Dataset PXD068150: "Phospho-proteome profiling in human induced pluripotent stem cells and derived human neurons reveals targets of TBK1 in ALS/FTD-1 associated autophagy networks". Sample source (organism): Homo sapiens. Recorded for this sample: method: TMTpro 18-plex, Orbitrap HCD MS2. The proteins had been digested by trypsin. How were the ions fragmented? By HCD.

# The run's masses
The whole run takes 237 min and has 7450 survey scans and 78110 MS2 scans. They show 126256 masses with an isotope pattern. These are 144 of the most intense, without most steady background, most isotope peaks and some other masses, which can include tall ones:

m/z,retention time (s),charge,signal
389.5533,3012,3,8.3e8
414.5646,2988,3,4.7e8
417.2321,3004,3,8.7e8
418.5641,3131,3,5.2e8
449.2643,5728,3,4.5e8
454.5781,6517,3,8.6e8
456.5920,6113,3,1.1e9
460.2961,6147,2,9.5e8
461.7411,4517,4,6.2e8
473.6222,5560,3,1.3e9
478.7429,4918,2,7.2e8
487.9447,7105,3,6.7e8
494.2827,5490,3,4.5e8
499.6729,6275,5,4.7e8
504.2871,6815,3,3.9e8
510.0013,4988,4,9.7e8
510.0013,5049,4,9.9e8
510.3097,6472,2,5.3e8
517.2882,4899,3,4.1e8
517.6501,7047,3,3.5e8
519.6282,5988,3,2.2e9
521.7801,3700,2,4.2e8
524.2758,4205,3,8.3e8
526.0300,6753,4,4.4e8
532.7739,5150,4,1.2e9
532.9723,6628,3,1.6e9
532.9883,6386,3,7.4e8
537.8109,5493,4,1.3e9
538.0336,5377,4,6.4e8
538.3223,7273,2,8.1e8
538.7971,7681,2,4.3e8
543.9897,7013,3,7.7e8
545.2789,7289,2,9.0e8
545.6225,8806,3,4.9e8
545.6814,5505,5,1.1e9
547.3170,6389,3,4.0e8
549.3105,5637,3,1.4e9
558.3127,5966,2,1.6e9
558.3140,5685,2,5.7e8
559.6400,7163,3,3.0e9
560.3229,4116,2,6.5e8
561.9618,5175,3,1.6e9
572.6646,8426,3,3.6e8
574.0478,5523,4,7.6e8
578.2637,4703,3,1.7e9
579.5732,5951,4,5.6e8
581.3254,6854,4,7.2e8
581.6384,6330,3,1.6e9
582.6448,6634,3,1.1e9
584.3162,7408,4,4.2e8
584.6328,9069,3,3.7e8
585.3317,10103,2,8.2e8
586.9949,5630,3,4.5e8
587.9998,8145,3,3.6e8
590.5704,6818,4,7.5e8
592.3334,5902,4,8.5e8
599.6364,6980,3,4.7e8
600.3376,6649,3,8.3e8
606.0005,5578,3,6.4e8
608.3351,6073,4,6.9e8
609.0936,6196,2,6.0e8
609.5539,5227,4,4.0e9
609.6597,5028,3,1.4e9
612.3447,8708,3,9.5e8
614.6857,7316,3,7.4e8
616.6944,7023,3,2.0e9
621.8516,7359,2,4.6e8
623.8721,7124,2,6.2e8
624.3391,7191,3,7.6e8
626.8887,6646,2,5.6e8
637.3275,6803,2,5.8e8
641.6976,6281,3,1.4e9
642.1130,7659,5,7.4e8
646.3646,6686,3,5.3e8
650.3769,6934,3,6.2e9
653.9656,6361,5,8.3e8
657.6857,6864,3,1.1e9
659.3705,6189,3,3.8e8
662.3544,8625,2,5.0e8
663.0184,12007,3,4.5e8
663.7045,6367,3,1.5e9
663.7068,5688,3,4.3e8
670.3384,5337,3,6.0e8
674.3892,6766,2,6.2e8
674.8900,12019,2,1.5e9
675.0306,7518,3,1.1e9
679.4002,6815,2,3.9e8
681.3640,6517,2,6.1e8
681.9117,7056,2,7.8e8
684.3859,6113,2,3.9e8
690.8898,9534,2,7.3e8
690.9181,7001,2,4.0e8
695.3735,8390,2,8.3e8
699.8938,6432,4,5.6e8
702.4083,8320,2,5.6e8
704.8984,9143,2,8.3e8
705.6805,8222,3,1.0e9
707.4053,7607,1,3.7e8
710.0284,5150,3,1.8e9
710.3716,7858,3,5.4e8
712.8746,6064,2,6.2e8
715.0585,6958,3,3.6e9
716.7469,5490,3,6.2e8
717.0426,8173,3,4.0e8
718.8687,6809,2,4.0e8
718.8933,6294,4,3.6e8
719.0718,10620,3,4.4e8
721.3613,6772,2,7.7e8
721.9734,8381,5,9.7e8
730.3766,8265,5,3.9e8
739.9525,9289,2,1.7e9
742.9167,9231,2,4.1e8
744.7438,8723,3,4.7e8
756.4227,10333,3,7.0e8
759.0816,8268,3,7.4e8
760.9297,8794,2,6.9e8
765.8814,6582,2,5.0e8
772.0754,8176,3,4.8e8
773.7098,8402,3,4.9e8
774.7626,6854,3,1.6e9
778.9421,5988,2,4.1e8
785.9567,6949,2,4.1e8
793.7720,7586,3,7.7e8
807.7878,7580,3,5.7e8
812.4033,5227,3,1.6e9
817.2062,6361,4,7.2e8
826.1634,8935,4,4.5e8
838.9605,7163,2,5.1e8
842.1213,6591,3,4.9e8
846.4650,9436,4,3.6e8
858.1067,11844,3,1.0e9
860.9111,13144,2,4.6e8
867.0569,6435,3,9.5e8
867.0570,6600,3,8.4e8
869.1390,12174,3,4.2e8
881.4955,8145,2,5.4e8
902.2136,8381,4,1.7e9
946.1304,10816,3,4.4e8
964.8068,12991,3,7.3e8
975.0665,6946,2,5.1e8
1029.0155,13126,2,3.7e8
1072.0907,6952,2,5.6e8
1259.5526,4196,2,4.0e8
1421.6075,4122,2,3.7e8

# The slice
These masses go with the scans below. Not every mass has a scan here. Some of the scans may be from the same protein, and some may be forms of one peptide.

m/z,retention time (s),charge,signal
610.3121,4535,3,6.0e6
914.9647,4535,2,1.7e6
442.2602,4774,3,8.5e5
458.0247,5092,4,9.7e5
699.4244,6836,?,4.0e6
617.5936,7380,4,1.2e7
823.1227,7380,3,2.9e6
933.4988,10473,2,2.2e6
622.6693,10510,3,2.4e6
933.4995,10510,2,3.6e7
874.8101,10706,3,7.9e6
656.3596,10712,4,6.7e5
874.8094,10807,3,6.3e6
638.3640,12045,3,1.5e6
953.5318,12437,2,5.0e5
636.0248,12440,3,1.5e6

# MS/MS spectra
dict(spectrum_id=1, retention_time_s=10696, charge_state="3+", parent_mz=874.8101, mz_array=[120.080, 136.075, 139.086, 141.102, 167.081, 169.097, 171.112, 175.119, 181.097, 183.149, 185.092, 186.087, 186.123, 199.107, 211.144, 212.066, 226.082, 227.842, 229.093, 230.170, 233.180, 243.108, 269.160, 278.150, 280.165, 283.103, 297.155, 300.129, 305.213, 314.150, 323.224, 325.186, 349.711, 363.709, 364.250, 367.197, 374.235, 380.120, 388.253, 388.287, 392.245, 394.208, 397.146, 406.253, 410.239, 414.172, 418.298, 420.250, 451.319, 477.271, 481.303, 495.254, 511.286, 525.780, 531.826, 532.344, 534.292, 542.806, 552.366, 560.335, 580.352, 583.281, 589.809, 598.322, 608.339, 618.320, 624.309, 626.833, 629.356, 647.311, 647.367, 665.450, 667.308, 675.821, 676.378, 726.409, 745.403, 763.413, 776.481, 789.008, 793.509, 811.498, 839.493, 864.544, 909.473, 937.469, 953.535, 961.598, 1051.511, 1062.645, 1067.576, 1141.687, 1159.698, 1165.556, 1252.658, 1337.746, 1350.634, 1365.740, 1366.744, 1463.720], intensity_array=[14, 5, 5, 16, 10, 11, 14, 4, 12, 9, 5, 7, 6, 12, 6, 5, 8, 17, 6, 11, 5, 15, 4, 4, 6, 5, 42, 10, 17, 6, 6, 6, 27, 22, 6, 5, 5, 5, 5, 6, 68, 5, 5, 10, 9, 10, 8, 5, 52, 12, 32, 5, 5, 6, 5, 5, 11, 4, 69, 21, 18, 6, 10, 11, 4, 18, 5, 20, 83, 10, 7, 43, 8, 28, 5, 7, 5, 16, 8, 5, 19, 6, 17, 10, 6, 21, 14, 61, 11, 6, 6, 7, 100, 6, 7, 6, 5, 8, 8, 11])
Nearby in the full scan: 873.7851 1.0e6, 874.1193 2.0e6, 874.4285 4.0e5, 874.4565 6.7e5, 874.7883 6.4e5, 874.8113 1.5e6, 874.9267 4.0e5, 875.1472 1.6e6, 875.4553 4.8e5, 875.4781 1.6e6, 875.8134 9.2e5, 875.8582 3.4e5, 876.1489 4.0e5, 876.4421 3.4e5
Assignments: y8 1159.698, b4-H3PO4 629.356, y2 552.366, b1 392.245, y6 961.598, y1 451.319, y3 665.450, internal PAQ 297.155, y6^2+ 481.303, b6 937.469, b3 560.335, y4 793.509, y8^2+ 580.352, intact tag 305.213, b6-H3PO4 839.493, internal PA-CO 141.102, internal NQ 243.108, internal GI 171.112, b7-H3PO4 953.535, internal PT 199.107, internal PT-H2O 181.097, b7 1051.511, internal PA 169.097, b11 1463.720, y5 864.544, internal NQG 300.129, internal NNQG 414.172, internal PL-CO 183.149, internal PAQL 410.239, b11-H3PO4 M+1 1366.744, b11-H3PO4 1365.740, y4-NH3 776.481, internal QG 186.087, b5-H3PO4 726.409, b10-H3PO4 1252.658, y8-H2O 1141.687, internal PL 211.144, y7 1062.645, a1 364.250, internal NN 229.093, b8 1165.556, a6 909.473, internal PLN 325.186, y7^2+ 531.826, b10 1350.634, internal PTPA 367.197, internal PTPAQ 495.254, internal PAQLT 511.286, internal PLNNQG 624.309, y4-H2O^2+ 388.253, a3 532.344, internal PTPAQL 608.339
Top hit: (tmtpro)-SPAS(ph)PLNNQGIPTPAQLTK(tmtpro)
Estimated confidence: 99%

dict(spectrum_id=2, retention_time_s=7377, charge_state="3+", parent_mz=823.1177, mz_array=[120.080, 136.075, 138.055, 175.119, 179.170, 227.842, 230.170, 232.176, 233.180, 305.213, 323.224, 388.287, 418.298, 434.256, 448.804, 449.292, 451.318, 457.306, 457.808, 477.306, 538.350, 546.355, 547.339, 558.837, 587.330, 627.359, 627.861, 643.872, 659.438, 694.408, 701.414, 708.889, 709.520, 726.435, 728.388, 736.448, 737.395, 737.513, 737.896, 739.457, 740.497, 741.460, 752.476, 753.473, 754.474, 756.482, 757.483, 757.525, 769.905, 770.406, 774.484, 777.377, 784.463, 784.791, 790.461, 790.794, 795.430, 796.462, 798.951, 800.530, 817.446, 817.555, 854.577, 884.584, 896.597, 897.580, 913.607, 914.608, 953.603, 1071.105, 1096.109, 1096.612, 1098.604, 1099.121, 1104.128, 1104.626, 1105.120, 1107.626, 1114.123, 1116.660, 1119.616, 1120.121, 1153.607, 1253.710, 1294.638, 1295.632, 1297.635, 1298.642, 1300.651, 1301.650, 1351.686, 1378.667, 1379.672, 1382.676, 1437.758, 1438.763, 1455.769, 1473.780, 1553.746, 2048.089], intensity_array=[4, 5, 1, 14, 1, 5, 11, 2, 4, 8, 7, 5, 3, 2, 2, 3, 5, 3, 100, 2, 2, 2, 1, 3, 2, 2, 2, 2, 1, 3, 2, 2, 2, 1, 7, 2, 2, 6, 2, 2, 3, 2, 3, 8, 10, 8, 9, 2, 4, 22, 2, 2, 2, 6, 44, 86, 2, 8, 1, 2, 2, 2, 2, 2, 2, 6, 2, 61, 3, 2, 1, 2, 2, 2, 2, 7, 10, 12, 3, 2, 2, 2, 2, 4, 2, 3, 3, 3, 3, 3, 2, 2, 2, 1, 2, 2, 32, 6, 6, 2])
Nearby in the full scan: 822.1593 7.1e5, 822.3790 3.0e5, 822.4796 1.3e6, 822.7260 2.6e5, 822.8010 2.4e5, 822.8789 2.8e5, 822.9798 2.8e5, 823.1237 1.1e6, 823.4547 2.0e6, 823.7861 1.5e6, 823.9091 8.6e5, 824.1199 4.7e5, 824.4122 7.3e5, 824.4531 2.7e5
Assignments: y5^2+ 457.808, prec-H3PO4^3+ M+1 790.794, y5 914.608, prec-H3PO4^3+ 790.461, b9-H3PO4 1455.769, y1 175.119, intact tag 305.213, b9-H3PO4^2+ 728.388, b9 1553.746, y5-NH3 897.580, b1 737.513, b7-H3PO4 1253.710, immonium F 120.080, internal PPLK(tmtpro) 740.497, b3-H3PO4 953.603, y5-NH3^2+ 449.292, y7^2+ 558.837, b2 884.584, prec-NH3^3+ 817.446, b9^2+ 777.377, y4 817.555, a1 709.520, y4-NH3 800.530, b7-H3PO4^2+ M+1 627.861, b7-H3PO4^2+ 627.359, b7 1351.686, b3-H3PO4^2+ 477.306, y7 1116.660, y11^2+ 708.889
Top hit: (tmtpro)-K(tmtpro)FS(ph)AGGDSDPPLK(tmtpro)R
Estimated confidence: 90%

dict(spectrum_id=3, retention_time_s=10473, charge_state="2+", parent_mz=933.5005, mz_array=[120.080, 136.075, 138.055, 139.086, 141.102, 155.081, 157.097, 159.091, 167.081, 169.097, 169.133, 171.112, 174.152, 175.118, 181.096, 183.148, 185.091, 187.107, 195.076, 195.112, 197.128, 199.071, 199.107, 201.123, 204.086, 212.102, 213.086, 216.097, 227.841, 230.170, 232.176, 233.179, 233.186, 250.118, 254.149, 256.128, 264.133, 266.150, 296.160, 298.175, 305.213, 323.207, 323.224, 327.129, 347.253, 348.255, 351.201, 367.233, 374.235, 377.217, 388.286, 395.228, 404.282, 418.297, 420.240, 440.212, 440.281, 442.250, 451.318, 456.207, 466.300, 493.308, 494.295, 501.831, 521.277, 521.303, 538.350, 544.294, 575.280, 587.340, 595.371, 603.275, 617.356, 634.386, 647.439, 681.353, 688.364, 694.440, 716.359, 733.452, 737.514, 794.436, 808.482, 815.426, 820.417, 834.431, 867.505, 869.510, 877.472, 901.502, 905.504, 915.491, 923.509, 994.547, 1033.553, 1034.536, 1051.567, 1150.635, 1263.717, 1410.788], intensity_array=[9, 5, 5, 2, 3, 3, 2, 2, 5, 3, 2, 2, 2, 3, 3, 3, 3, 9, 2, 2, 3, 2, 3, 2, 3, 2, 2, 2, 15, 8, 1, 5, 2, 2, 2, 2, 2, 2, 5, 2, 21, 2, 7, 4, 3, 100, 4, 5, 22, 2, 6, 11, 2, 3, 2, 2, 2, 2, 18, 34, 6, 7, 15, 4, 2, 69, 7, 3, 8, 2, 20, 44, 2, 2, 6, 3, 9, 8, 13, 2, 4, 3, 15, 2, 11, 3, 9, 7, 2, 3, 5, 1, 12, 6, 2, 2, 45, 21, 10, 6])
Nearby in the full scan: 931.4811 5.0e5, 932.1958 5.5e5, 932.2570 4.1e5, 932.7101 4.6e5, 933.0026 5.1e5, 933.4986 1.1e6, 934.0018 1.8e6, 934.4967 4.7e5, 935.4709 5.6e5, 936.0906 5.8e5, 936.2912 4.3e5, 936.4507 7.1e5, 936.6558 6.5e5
Assignments: y8 1051.567, b2 603.275, b1 456.207, intact tag 305.213, y9 1150.635, y3 595.371, y1 451.318, y5 808.482, b3 716.359, y6 923.509, y10 1263.717, immonium F 120.080, a3 688.364, y4 694.440, a2 575.280, y2 538.350, y11 1410.788, y7 994.547, y6-H2O 905.504, y8-H2O 1033.553, b4 815.426, y8-NH3 1034.536
Top hit: (tmtpro)-C(triox)FIVGADNVGSK(tmtpro)
Estimated confidence: 90%

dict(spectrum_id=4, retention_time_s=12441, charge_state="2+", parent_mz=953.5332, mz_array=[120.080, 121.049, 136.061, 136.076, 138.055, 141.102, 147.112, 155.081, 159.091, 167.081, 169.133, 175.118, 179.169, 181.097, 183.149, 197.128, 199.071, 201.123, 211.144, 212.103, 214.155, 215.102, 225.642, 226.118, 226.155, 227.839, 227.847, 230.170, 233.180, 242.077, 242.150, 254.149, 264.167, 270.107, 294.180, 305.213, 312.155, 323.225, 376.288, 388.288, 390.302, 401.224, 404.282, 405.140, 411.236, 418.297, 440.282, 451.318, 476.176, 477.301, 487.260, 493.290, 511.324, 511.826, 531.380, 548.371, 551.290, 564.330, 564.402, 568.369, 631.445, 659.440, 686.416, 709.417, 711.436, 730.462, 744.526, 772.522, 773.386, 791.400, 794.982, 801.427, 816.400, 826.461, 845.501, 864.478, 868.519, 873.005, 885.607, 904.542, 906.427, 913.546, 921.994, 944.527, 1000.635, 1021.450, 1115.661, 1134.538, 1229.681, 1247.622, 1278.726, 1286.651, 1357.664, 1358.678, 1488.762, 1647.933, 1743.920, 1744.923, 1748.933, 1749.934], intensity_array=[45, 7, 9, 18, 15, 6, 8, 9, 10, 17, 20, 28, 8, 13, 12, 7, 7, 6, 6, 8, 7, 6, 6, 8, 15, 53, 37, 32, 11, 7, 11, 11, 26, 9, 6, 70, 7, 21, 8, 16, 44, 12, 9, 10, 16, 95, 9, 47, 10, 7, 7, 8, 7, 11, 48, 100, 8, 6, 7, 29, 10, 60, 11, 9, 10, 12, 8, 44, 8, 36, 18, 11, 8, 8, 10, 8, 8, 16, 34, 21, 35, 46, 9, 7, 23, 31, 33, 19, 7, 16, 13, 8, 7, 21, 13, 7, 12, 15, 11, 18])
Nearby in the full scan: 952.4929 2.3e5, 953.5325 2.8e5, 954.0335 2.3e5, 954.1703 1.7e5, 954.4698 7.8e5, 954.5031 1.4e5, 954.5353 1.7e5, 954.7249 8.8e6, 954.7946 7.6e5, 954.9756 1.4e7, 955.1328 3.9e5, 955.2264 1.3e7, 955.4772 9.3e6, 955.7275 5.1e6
Assignments: y2 548.371, b1 418.297, intact tag 305.213, b3 659.440, b2 531.380, y1 451.318, b4 772.522, a1 390.302, y3 791.400, y4 906.427, b5 885.607, b7 1115.661, y5 1021.450, b6 1000.635, b8 1358.678, prec-H3PO4^2+ 904.542, y6 1134.538, immonium Y 136.076, y7 1247.622, y9 1488.762, internal IQ 242.150, a3 631.445, y3-H2O 773.386, a4 744.526, internal IQ-CO 214.155, prec-H2O^2+ 944.527, y8-H2O 1357.664
Top hit: (tmtpro)-IIQLLDDY(ph)PK(tmtpro)
Estimated confidence: 99%

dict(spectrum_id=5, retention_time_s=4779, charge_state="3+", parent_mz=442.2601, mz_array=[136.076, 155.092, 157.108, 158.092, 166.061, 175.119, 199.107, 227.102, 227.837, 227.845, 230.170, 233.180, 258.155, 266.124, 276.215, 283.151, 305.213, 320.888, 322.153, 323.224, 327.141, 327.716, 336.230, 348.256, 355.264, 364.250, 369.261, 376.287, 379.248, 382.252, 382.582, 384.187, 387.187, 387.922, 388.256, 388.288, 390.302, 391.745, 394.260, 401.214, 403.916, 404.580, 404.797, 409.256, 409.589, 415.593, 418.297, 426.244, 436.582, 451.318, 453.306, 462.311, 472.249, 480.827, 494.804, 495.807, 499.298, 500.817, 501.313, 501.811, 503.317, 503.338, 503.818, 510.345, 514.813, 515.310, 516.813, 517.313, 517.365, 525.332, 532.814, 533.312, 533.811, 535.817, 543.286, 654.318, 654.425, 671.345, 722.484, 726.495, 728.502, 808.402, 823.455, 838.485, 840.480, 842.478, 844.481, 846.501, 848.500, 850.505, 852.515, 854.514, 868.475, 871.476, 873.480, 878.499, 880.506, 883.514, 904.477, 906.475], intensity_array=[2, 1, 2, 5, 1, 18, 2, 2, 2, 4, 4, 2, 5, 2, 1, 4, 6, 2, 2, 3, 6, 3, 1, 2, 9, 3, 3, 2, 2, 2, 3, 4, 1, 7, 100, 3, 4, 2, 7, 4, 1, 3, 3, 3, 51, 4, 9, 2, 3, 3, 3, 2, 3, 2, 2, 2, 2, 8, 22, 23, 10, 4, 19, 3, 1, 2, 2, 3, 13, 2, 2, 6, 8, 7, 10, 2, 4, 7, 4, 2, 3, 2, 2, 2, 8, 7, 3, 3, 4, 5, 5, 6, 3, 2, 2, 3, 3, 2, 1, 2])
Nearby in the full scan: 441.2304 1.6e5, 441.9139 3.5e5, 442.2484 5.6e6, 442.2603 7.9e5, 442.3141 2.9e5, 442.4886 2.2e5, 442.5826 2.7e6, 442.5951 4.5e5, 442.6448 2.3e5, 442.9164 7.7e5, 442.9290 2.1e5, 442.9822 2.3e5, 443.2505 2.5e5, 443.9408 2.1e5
Assignments: y1 175.119, b2 517.365, y5 543.286, b1 418.297, y6 671.345, intact tag 305.213, y1-NH3 158.092, y3-NH3 384.187, a1 390.302, b3 654.425, y3 401.214, prec-NH3^3+ 436.582, y4 472.249, b3^2+ 327.716, y7 808.402, y6-NH3 654.318, y1-H2O 157.108, b4^2+ 391.745
Top hit: (tmtpro)-LVHQAAPER
Estimated confidence: 99%

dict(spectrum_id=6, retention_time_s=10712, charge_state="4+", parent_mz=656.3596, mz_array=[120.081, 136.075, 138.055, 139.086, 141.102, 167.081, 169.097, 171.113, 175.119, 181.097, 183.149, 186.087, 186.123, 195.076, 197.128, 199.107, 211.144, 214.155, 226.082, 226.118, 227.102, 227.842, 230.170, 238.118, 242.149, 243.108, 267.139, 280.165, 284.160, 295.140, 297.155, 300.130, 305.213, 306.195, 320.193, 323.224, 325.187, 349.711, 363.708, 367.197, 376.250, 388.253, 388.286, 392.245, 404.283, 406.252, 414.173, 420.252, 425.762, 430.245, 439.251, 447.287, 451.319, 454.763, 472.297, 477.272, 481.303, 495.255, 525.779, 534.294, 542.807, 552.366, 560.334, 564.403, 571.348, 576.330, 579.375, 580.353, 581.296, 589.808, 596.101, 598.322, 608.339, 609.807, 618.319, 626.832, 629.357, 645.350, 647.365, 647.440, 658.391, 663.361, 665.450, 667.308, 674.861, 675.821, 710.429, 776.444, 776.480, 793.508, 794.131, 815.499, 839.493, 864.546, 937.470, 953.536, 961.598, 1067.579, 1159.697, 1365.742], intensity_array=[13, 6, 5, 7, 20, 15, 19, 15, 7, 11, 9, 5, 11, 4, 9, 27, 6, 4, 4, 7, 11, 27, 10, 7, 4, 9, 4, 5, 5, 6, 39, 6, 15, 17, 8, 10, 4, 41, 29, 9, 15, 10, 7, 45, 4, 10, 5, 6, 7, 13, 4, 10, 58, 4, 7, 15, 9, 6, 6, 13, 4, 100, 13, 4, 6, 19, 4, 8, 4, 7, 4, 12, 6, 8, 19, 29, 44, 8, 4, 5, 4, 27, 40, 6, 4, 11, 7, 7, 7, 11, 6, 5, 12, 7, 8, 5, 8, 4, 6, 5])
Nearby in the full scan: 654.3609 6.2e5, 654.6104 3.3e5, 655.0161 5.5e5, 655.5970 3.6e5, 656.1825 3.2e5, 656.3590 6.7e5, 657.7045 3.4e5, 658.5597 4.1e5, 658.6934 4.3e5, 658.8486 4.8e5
Same neutral mass as scan 1, in a different charge state and at about the same time. Shared peaks include that scan's y2, y3, y4, y5, y6, y6^2+, y8 and y8^2+.
Assignments: y2 552.366, y1 451.319, b1 392.245, b4-H3PO4 629.357, y3 665.450, internal PAQ 297.155, intact tag 305.213, b3 560.334, b6-H3PO4 839.493, y4 793.508, y4-H2O^2+ 388.253, y6^2+ 481.303, internal PTPA 367.197, y8^2+ 580.353, b6 937.470, y6 961.598, y6-H2O^2+ 472.297, y4-NH3 776.480, y5 864.546, y8-H2O^2+ 571.348, internal PTPAQL 608.339, internal NQG 300.130, internal PTPAQ 495.255, y8 1159.697, b7-H3PO4 953.536, b11-H3PO4 1365.742, internal NNQG 414.173, y3-H2O 647.440, internal PLN 325.187
Top hit: (tmtpro)-SPAS(ph)PLNNQGIPTPAQLTK(tmtpro)
Estimated confidence: 99%

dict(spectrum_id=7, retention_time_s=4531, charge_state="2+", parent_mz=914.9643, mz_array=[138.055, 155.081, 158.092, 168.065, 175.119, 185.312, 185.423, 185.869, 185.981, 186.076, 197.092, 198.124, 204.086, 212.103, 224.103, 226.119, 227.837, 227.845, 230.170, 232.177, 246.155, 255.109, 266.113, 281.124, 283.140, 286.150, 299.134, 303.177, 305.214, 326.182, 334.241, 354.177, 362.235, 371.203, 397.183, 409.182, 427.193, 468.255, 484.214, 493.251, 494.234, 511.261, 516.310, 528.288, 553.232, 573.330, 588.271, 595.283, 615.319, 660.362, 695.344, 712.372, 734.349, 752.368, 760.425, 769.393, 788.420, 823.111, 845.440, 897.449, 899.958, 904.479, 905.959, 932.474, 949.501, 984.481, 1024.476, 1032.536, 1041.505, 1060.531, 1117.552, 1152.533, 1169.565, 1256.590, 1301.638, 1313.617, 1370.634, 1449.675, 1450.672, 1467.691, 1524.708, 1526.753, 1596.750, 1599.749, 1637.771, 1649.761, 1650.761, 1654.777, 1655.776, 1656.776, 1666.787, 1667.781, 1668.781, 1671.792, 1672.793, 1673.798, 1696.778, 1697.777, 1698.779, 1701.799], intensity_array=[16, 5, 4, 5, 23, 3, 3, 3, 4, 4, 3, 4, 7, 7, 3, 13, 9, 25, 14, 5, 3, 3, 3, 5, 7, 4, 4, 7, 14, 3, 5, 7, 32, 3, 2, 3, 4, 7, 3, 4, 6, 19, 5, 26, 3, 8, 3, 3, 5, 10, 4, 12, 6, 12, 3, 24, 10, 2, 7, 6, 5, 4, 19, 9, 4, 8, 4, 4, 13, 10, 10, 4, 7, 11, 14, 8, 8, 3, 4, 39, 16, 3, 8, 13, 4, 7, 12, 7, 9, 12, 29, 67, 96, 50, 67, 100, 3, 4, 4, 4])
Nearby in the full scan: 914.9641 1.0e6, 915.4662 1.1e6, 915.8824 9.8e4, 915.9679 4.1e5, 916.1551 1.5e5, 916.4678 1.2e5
Assignments: y16 1467.691, b1 362.235, y5 528.288, y8 769.393, y1 175.119, y5-NH3 511.261, prec-H2O^2+ 905.959, intact tag 305.214, b12 1301.638, y11 1041.505, y7 712.372, y8-NH3 752.368, y13 1256.590, b10 1117.552, b5 660.362, b6 788.420, b9 1060.531, b8 932.474, y14 1313.617, b4 573.330, y15 1370.634, y10 984.481, y3 303.177, y12 1169.565, internal QGP 283.140, b7 845.440, internal PGG 212.103, internal PQGA 354.177, y9 897.449, y16^2+ 734.349, a1 334.241, b3 516.310, y6 615.319, internal PGGS 299.134, y1-NH3 158.092, y3-NH3 286.150, y7-NH3 695.344, a8 904.479, y16-NH3 1450.672, y11-NH3 1024.476, b16-NH3 1637.771, a9 1032.536, y12-NH3 1152.533, internal PGGSQ 427.193, b14 1526.753, internal PGGSQG 484.214, y16-H2O 1449.675, y2 246.155, a6 760.425
Top hit: (tmtpro)-GPGGSQGSQGPSPQGAR
Estimated confidence: 99%

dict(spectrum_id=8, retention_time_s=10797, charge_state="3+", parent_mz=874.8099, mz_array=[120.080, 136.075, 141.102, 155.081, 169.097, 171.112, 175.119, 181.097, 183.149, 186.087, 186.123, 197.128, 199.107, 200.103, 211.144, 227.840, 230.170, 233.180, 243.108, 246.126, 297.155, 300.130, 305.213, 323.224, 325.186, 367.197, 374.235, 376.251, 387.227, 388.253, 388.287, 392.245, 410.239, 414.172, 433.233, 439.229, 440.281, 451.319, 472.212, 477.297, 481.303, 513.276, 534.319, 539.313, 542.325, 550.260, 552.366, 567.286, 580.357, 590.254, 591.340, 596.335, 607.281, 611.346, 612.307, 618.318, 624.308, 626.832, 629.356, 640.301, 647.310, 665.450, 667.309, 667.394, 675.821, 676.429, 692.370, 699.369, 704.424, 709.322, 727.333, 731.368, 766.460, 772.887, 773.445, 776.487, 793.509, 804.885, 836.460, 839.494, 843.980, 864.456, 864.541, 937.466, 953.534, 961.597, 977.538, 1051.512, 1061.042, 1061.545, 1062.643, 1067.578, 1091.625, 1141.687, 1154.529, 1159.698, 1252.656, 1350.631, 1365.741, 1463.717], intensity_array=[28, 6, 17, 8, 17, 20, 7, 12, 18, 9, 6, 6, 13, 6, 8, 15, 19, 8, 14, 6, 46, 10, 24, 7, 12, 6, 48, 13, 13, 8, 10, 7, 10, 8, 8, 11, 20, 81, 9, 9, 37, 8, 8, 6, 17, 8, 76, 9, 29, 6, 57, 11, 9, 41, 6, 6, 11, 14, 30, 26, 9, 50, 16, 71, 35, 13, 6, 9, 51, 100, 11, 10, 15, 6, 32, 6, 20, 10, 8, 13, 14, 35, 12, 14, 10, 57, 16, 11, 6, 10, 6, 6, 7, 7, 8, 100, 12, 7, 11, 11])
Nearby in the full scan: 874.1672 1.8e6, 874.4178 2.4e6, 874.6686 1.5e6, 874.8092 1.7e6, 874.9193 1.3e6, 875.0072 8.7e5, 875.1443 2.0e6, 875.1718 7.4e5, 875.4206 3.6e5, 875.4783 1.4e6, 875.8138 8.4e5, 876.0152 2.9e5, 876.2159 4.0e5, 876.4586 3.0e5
Same precursor as scan 1, but 2 min later. A modification may sit on another residue here, which would move the fragments between the two sites. Shared peaks include that scan's y3, y4, y5, y6, y6^2+, y7, y8 and y8^2+.
Assignments: y8 1159.698, b4-H2O 709.322, y1 451.319, y2 552.366, y6 961.597, y3 665.450, internal PAQ 297.155, y6^2+ 481.303, b4-H3PO4 629.356, y8^2+ 580.357, b3 640.301, intact tag 305.213, y4 793.509, internal GI 171.112, internal PL-CO 183.149, internal PA-CO 141.102, internal PA 169.097, b3-H3PO4 542.325, b6 937.466, internal NQ 243.108, internal PT 199.107, b6-H3PO4 839.494, internal PT-H2O 181.097, internal PLN 325.186, b10-H3PO4 1252.656, y5 864.541, b4 727.333, b11-H3PO4 1365.741, internal PLNN 439.229, b7 1051.512, internal PLNNQG 624.308, b11 1463.717, internal NQG 300.130, internal PAQL 410.239, b7-H3PO4 953.534, internal QG 186.087, b1 472.212, internal PLNNQ 567.286, internal PL 211.144, y4-H2O^2+ 388.253, internal NNQG 414.172, y8-H2O 1141.687, b10 1350.631, y7 1062.643, a3 612.307, y4-NH3 776.487, b8-H3PO4 1067.578, internal AQ 200.103, internal PTPA 367.197
Top hit: (tmtpro)-S(ph)PASPLNNQGIPTPAQLTK(tmtpro)
Estimated confidence: 99%

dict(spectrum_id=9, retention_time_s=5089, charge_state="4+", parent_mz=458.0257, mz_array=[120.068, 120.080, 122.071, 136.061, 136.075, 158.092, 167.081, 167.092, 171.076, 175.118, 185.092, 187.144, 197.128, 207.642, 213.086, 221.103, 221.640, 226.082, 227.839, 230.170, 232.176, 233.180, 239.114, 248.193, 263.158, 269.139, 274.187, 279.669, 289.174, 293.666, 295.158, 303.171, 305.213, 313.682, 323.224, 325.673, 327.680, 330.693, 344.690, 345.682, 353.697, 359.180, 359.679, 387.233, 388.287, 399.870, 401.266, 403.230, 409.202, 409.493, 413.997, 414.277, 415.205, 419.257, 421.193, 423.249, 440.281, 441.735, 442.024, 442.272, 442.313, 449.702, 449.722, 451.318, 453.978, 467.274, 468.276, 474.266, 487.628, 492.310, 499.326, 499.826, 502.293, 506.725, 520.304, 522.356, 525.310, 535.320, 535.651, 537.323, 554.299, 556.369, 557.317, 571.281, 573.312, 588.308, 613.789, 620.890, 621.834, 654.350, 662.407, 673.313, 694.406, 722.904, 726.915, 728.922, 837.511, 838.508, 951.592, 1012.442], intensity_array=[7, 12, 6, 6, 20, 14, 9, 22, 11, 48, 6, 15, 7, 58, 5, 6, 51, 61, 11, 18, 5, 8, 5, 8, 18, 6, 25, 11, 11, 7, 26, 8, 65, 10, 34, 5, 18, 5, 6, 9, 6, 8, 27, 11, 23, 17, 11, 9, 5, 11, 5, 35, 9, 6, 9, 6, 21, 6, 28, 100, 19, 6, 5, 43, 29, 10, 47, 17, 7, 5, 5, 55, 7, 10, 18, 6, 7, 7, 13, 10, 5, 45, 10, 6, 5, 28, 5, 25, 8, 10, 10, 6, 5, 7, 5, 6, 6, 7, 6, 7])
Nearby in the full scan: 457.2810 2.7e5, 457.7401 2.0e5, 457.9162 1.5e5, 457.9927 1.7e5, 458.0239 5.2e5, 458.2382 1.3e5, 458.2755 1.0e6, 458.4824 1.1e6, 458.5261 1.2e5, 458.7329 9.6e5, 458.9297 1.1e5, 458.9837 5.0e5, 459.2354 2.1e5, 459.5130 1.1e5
Assignments: b1 442.272, intact tag 305.213, y3^2+ 499.826, b1^2+ 221.640, y4^2+ 556.369, y1 451.318, a1 414.277, prec-CH4SO^4+ 442.024, b3^2+ 359.679, b2^2+ 295.158, y5^2+ 620.890, y2^2+ 442.313, b3-CH4SO 654.350, y6-CH4SO^2+ 662.407, b2-CH4SO 525.310, y6^2+ 694.406
Top hit: (tmtpro)-HM(ox)EIDK(tmtpro)K(tmtpro)
Estimated confidence: 99%

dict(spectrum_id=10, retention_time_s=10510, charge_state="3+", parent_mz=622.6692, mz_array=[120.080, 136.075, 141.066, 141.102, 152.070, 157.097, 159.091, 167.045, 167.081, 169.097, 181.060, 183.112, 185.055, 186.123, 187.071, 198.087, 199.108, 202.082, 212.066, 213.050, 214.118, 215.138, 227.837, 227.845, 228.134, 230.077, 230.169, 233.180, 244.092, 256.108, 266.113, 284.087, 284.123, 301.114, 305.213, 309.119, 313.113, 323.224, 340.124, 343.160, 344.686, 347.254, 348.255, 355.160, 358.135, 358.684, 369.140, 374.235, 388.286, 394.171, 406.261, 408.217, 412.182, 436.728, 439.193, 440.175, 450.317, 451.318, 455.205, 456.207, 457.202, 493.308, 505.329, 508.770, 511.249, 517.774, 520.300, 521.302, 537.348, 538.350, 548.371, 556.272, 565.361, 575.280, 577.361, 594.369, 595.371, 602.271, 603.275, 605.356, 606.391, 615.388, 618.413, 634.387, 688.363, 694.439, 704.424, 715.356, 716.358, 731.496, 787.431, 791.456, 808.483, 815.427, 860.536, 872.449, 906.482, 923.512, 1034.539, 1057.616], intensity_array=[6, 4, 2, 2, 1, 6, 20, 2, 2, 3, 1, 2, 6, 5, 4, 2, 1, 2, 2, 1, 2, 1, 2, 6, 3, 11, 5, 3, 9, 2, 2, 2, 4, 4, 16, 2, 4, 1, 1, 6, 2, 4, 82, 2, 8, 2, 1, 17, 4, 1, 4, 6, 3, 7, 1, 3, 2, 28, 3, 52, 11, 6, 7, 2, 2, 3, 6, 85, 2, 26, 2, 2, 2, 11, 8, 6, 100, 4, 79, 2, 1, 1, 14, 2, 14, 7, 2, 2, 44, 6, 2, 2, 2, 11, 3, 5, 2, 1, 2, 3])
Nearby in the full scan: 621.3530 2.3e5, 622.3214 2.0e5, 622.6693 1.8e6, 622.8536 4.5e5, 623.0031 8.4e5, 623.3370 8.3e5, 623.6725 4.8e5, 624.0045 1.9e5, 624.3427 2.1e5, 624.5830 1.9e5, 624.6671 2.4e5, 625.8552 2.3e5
The same neutral mass as scan 3, in a different charge state. Recurring here: scan 3's b3, b4, y1, y2, y3, y4, y5 and y6.
Assignments: y3 595.371, b2 603.275, b1 456.207, b3 716.358, y1 451.318, y2 538.350, intact tag 305.213, a3 688.363, a2 575.280, internal DN 230.077, b4 815.427, internal GAD 244.092, internal GADN 358.135, y3-H2O 577.361, y4 694.439, internal VG 157.097, internal VGAD 343.160, immonium F 120.080, b5 872.449, internal NV-CO 186.123, internal AD 187.071, internal ADN 301.114, internal VGA 228.134, y8-NH3^2+ 517.774, internal DN-CO 202.082, internal NV 214.118, y6-NH3 906.482, a4 787.431, y5 808.483, y5-NH3 791.456, y8-NH3 1034.539, y6 923.512
Top hit: (tmtpro)-C(triox)FIVGADNVGSK(tmtpro)
Estimated confidence: 90%

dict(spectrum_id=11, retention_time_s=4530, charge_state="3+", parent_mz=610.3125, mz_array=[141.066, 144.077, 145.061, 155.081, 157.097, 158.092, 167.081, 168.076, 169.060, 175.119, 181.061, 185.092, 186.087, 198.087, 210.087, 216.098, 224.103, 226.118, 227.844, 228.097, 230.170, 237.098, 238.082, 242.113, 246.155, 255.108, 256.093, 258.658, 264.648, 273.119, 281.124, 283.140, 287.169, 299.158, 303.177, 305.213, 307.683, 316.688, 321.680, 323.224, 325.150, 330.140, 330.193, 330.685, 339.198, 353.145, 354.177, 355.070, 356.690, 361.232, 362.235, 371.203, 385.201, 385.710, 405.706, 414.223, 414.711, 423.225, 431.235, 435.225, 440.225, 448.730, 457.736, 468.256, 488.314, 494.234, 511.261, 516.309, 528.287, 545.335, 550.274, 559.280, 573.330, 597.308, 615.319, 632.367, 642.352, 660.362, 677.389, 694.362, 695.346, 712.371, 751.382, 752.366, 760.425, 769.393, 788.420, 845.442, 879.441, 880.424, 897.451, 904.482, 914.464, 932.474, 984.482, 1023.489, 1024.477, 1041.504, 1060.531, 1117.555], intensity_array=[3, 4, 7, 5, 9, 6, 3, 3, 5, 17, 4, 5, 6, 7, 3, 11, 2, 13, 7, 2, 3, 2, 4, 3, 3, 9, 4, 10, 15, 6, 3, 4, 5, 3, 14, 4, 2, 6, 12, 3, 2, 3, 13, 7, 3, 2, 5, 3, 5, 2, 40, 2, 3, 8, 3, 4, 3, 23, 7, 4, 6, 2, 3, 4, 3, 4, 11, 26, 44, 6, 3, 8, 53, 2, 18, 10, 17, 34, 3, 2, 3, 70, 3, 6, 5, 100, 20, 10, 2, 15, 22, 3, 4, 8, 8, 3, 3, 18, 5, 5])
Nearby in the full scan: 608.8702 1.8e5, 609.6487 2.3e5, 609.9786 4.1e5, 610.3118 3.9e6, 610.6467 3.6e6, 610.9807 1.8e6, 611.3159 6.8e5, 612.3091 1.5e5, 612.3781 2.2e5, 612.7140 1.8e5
The same neutral mass as scan 7, at another charge and at about the same time. Recurring here: that scan's y3, y5, y6, y7, y8, y9, y10 and y11.
Assignments: y8 769.393, y7 712.371, b4 573.330, y5 528.287, b1 362.235, b5 660.362, b3 516.309, y9 897.451, b6 788.420, y6 615.319, y11 1041.504, y1 175.119, b5-H2O 642.352, y9-NH3 880.424, y5^2+ 264.648, y3 303.177, internal PQ 226.118, y5-NH3 511.261, internal SQ 216.098, b7 845.442, a5 632.367, internal GSQ-H2O 255.108, internal PS-CO 157.097, b8 932.474, y10 984.482, y4 431.235, internal SQ-H2O 198.087, internal GS 145.061, internal GSQ 273.119, y1-NH3 158.092, a4 545.335, y8-NH3 752.366, y9-H2O^2+ 440.225, internal QG 186.087, a6 760.425, internal PG 155.081, internal PS 185.092, b10 1117.555, y7^2+ 356.690, internal PQGA 354.177, b9 1060.531, internal QGP 283.140, b8-H2O 914.464, intact tag 305.213, y11-NH3 1024.477, y6-H2O^2+ 299.158, a8 904.482, internal GPS 242.113, y11-H2O 1023.489, y8-H2O 751.382, internal GGSQ 330.140, a3 488.314, y2 246.155, y7-NH3 695.346, internal PS-H2O 167.081, y8^2+ 385.201, y9-H2O 879.441, internal GPS-H2O 224.103, y7-H2O 694.362, y6-H2O 597.308
Top hit: (tmtpro)-GPGGSQGSQGPSPQGAR
Estimated confidence: 99%

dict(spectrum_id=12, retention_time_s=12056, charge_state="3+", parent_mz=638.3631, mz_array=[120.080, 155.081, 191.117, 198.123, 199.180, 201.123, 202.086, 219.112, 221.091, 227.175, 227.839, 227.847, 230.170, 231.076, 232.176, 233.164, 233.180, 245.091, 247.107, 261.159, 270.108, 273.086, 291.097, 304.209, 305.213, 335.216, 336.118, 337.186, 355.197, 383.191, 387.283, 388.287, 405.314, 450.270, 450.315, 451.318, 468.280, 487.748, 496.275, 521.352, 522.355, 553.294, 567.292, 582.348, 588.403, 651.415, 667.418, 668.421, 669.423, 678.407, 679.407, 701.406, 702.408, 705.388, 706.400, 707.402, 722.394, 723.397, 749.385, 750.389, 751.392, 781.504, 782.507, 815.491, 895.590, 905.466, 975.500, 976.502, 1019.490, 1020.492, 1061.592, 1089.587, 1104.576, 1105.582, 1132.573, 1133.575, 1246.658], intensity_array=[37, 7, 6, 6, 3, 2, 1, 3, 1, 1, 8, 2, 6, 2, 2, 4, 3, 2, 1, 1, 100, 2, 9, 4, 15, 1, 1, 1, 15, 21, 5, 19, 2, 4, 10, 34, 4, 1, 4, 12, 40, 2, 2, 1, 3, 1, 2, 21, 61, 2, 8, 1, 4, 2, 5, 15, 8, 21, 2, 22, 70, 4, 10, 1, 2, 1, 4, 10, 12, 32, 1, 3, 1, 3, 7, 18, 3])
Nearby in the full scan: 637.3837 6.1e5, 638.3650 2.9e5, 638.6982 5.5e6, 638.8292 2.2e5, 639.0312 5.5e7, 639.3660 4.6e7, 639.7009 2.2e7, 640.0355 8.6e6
Assignments: nothing assigned
Top hit: none found

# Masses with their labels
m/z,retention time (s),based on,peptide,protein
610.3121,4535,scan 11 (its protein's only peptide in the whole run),(tmtpro)-GPGGSQGSQGPSPQGAR,NSMCE3 (rests on one peptide)
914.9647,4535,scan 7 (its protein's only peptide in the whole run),(tmtpro)-GPGGSQGSQGPSPQGAR,NSMCE3 (rests on one peptide)
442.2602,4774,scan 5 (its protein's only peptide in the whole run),(tmtpro)-LVHQAAPER,ZNF865 (rests on one peptide)
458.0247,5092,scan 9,(tmtpro)-HM(ox)EIDK(tmtpro)K(tmtpro),ZC3H11A (or a close relative)
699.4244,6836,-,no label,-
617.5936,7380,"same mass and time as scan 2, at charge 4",(tmtpro)-K(tmtpro)FS(ph)AGGDSDPPLK(tmtpro)R,ZC3H11A
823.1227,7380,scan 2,(tmtpro)-K(tmtpro)FS(ph)AGGDSDPPLK(tmtpro)R,ZC3H11A
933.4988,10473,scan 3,(tmtpro)-C(triox)FIVGADNVGSK(tmtpro),RPLP0P6 (or a close relative)
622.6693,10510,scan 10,(tmtpro)-C(triox)FIVGADNVGSK(tmtpro),RPLP0P6 (or a close relative)
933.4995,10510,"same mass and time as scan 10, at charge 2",(tmtpro)-C(triox)FIVGADNVGSK(tmtpro),RPLP0P6 (or a close relative)
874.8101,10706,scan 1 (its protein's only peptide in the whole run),(tmtpro)-SPAS(ph)PLNNQGIPTPAQLTK(tmtpro),KCTD1 (rests on one peptide)
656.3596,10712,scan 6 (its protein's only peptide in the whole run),(tmtpro)-SPAS(ph)PLNNQGIPTPAQLTK(tmtpro),KCTD1 (rests on one peptide)
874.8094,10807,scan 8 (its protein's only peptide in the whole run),(tmtpro)-S(ph)PASPLNNQGIPTPAQLTK(tmtpro),KCTD1 (rests on one peptide)
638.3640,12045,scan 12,no label,-
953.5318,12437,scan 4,(tmtpro)-IIQLLDDY(ph)PK(tmtpro),RPLP0P6 (or a close relative)
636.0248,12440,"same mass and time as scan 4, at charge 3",(tmtpro)-IIQLLDDY(ph)PK(tmtpro),RPLP0P6 (or a close relative)

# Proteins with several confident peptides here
- Scans 2 and 9: 2 peptides of Zinc finger CCCH domain-containing protein 11A (ZC3H11A, O75152). These scans cover residues 54-60 and 288-301 of its 810 residues. 1 of the peptides could also come from a close relative.
- Scans 3, 4 and 10: 2 peptides of Putative ribosomal protein uL10-like (RPLP0P6, Q8NHW5). These scans cover residues 17-38 of its 317 residues. Each could also come from a close relative.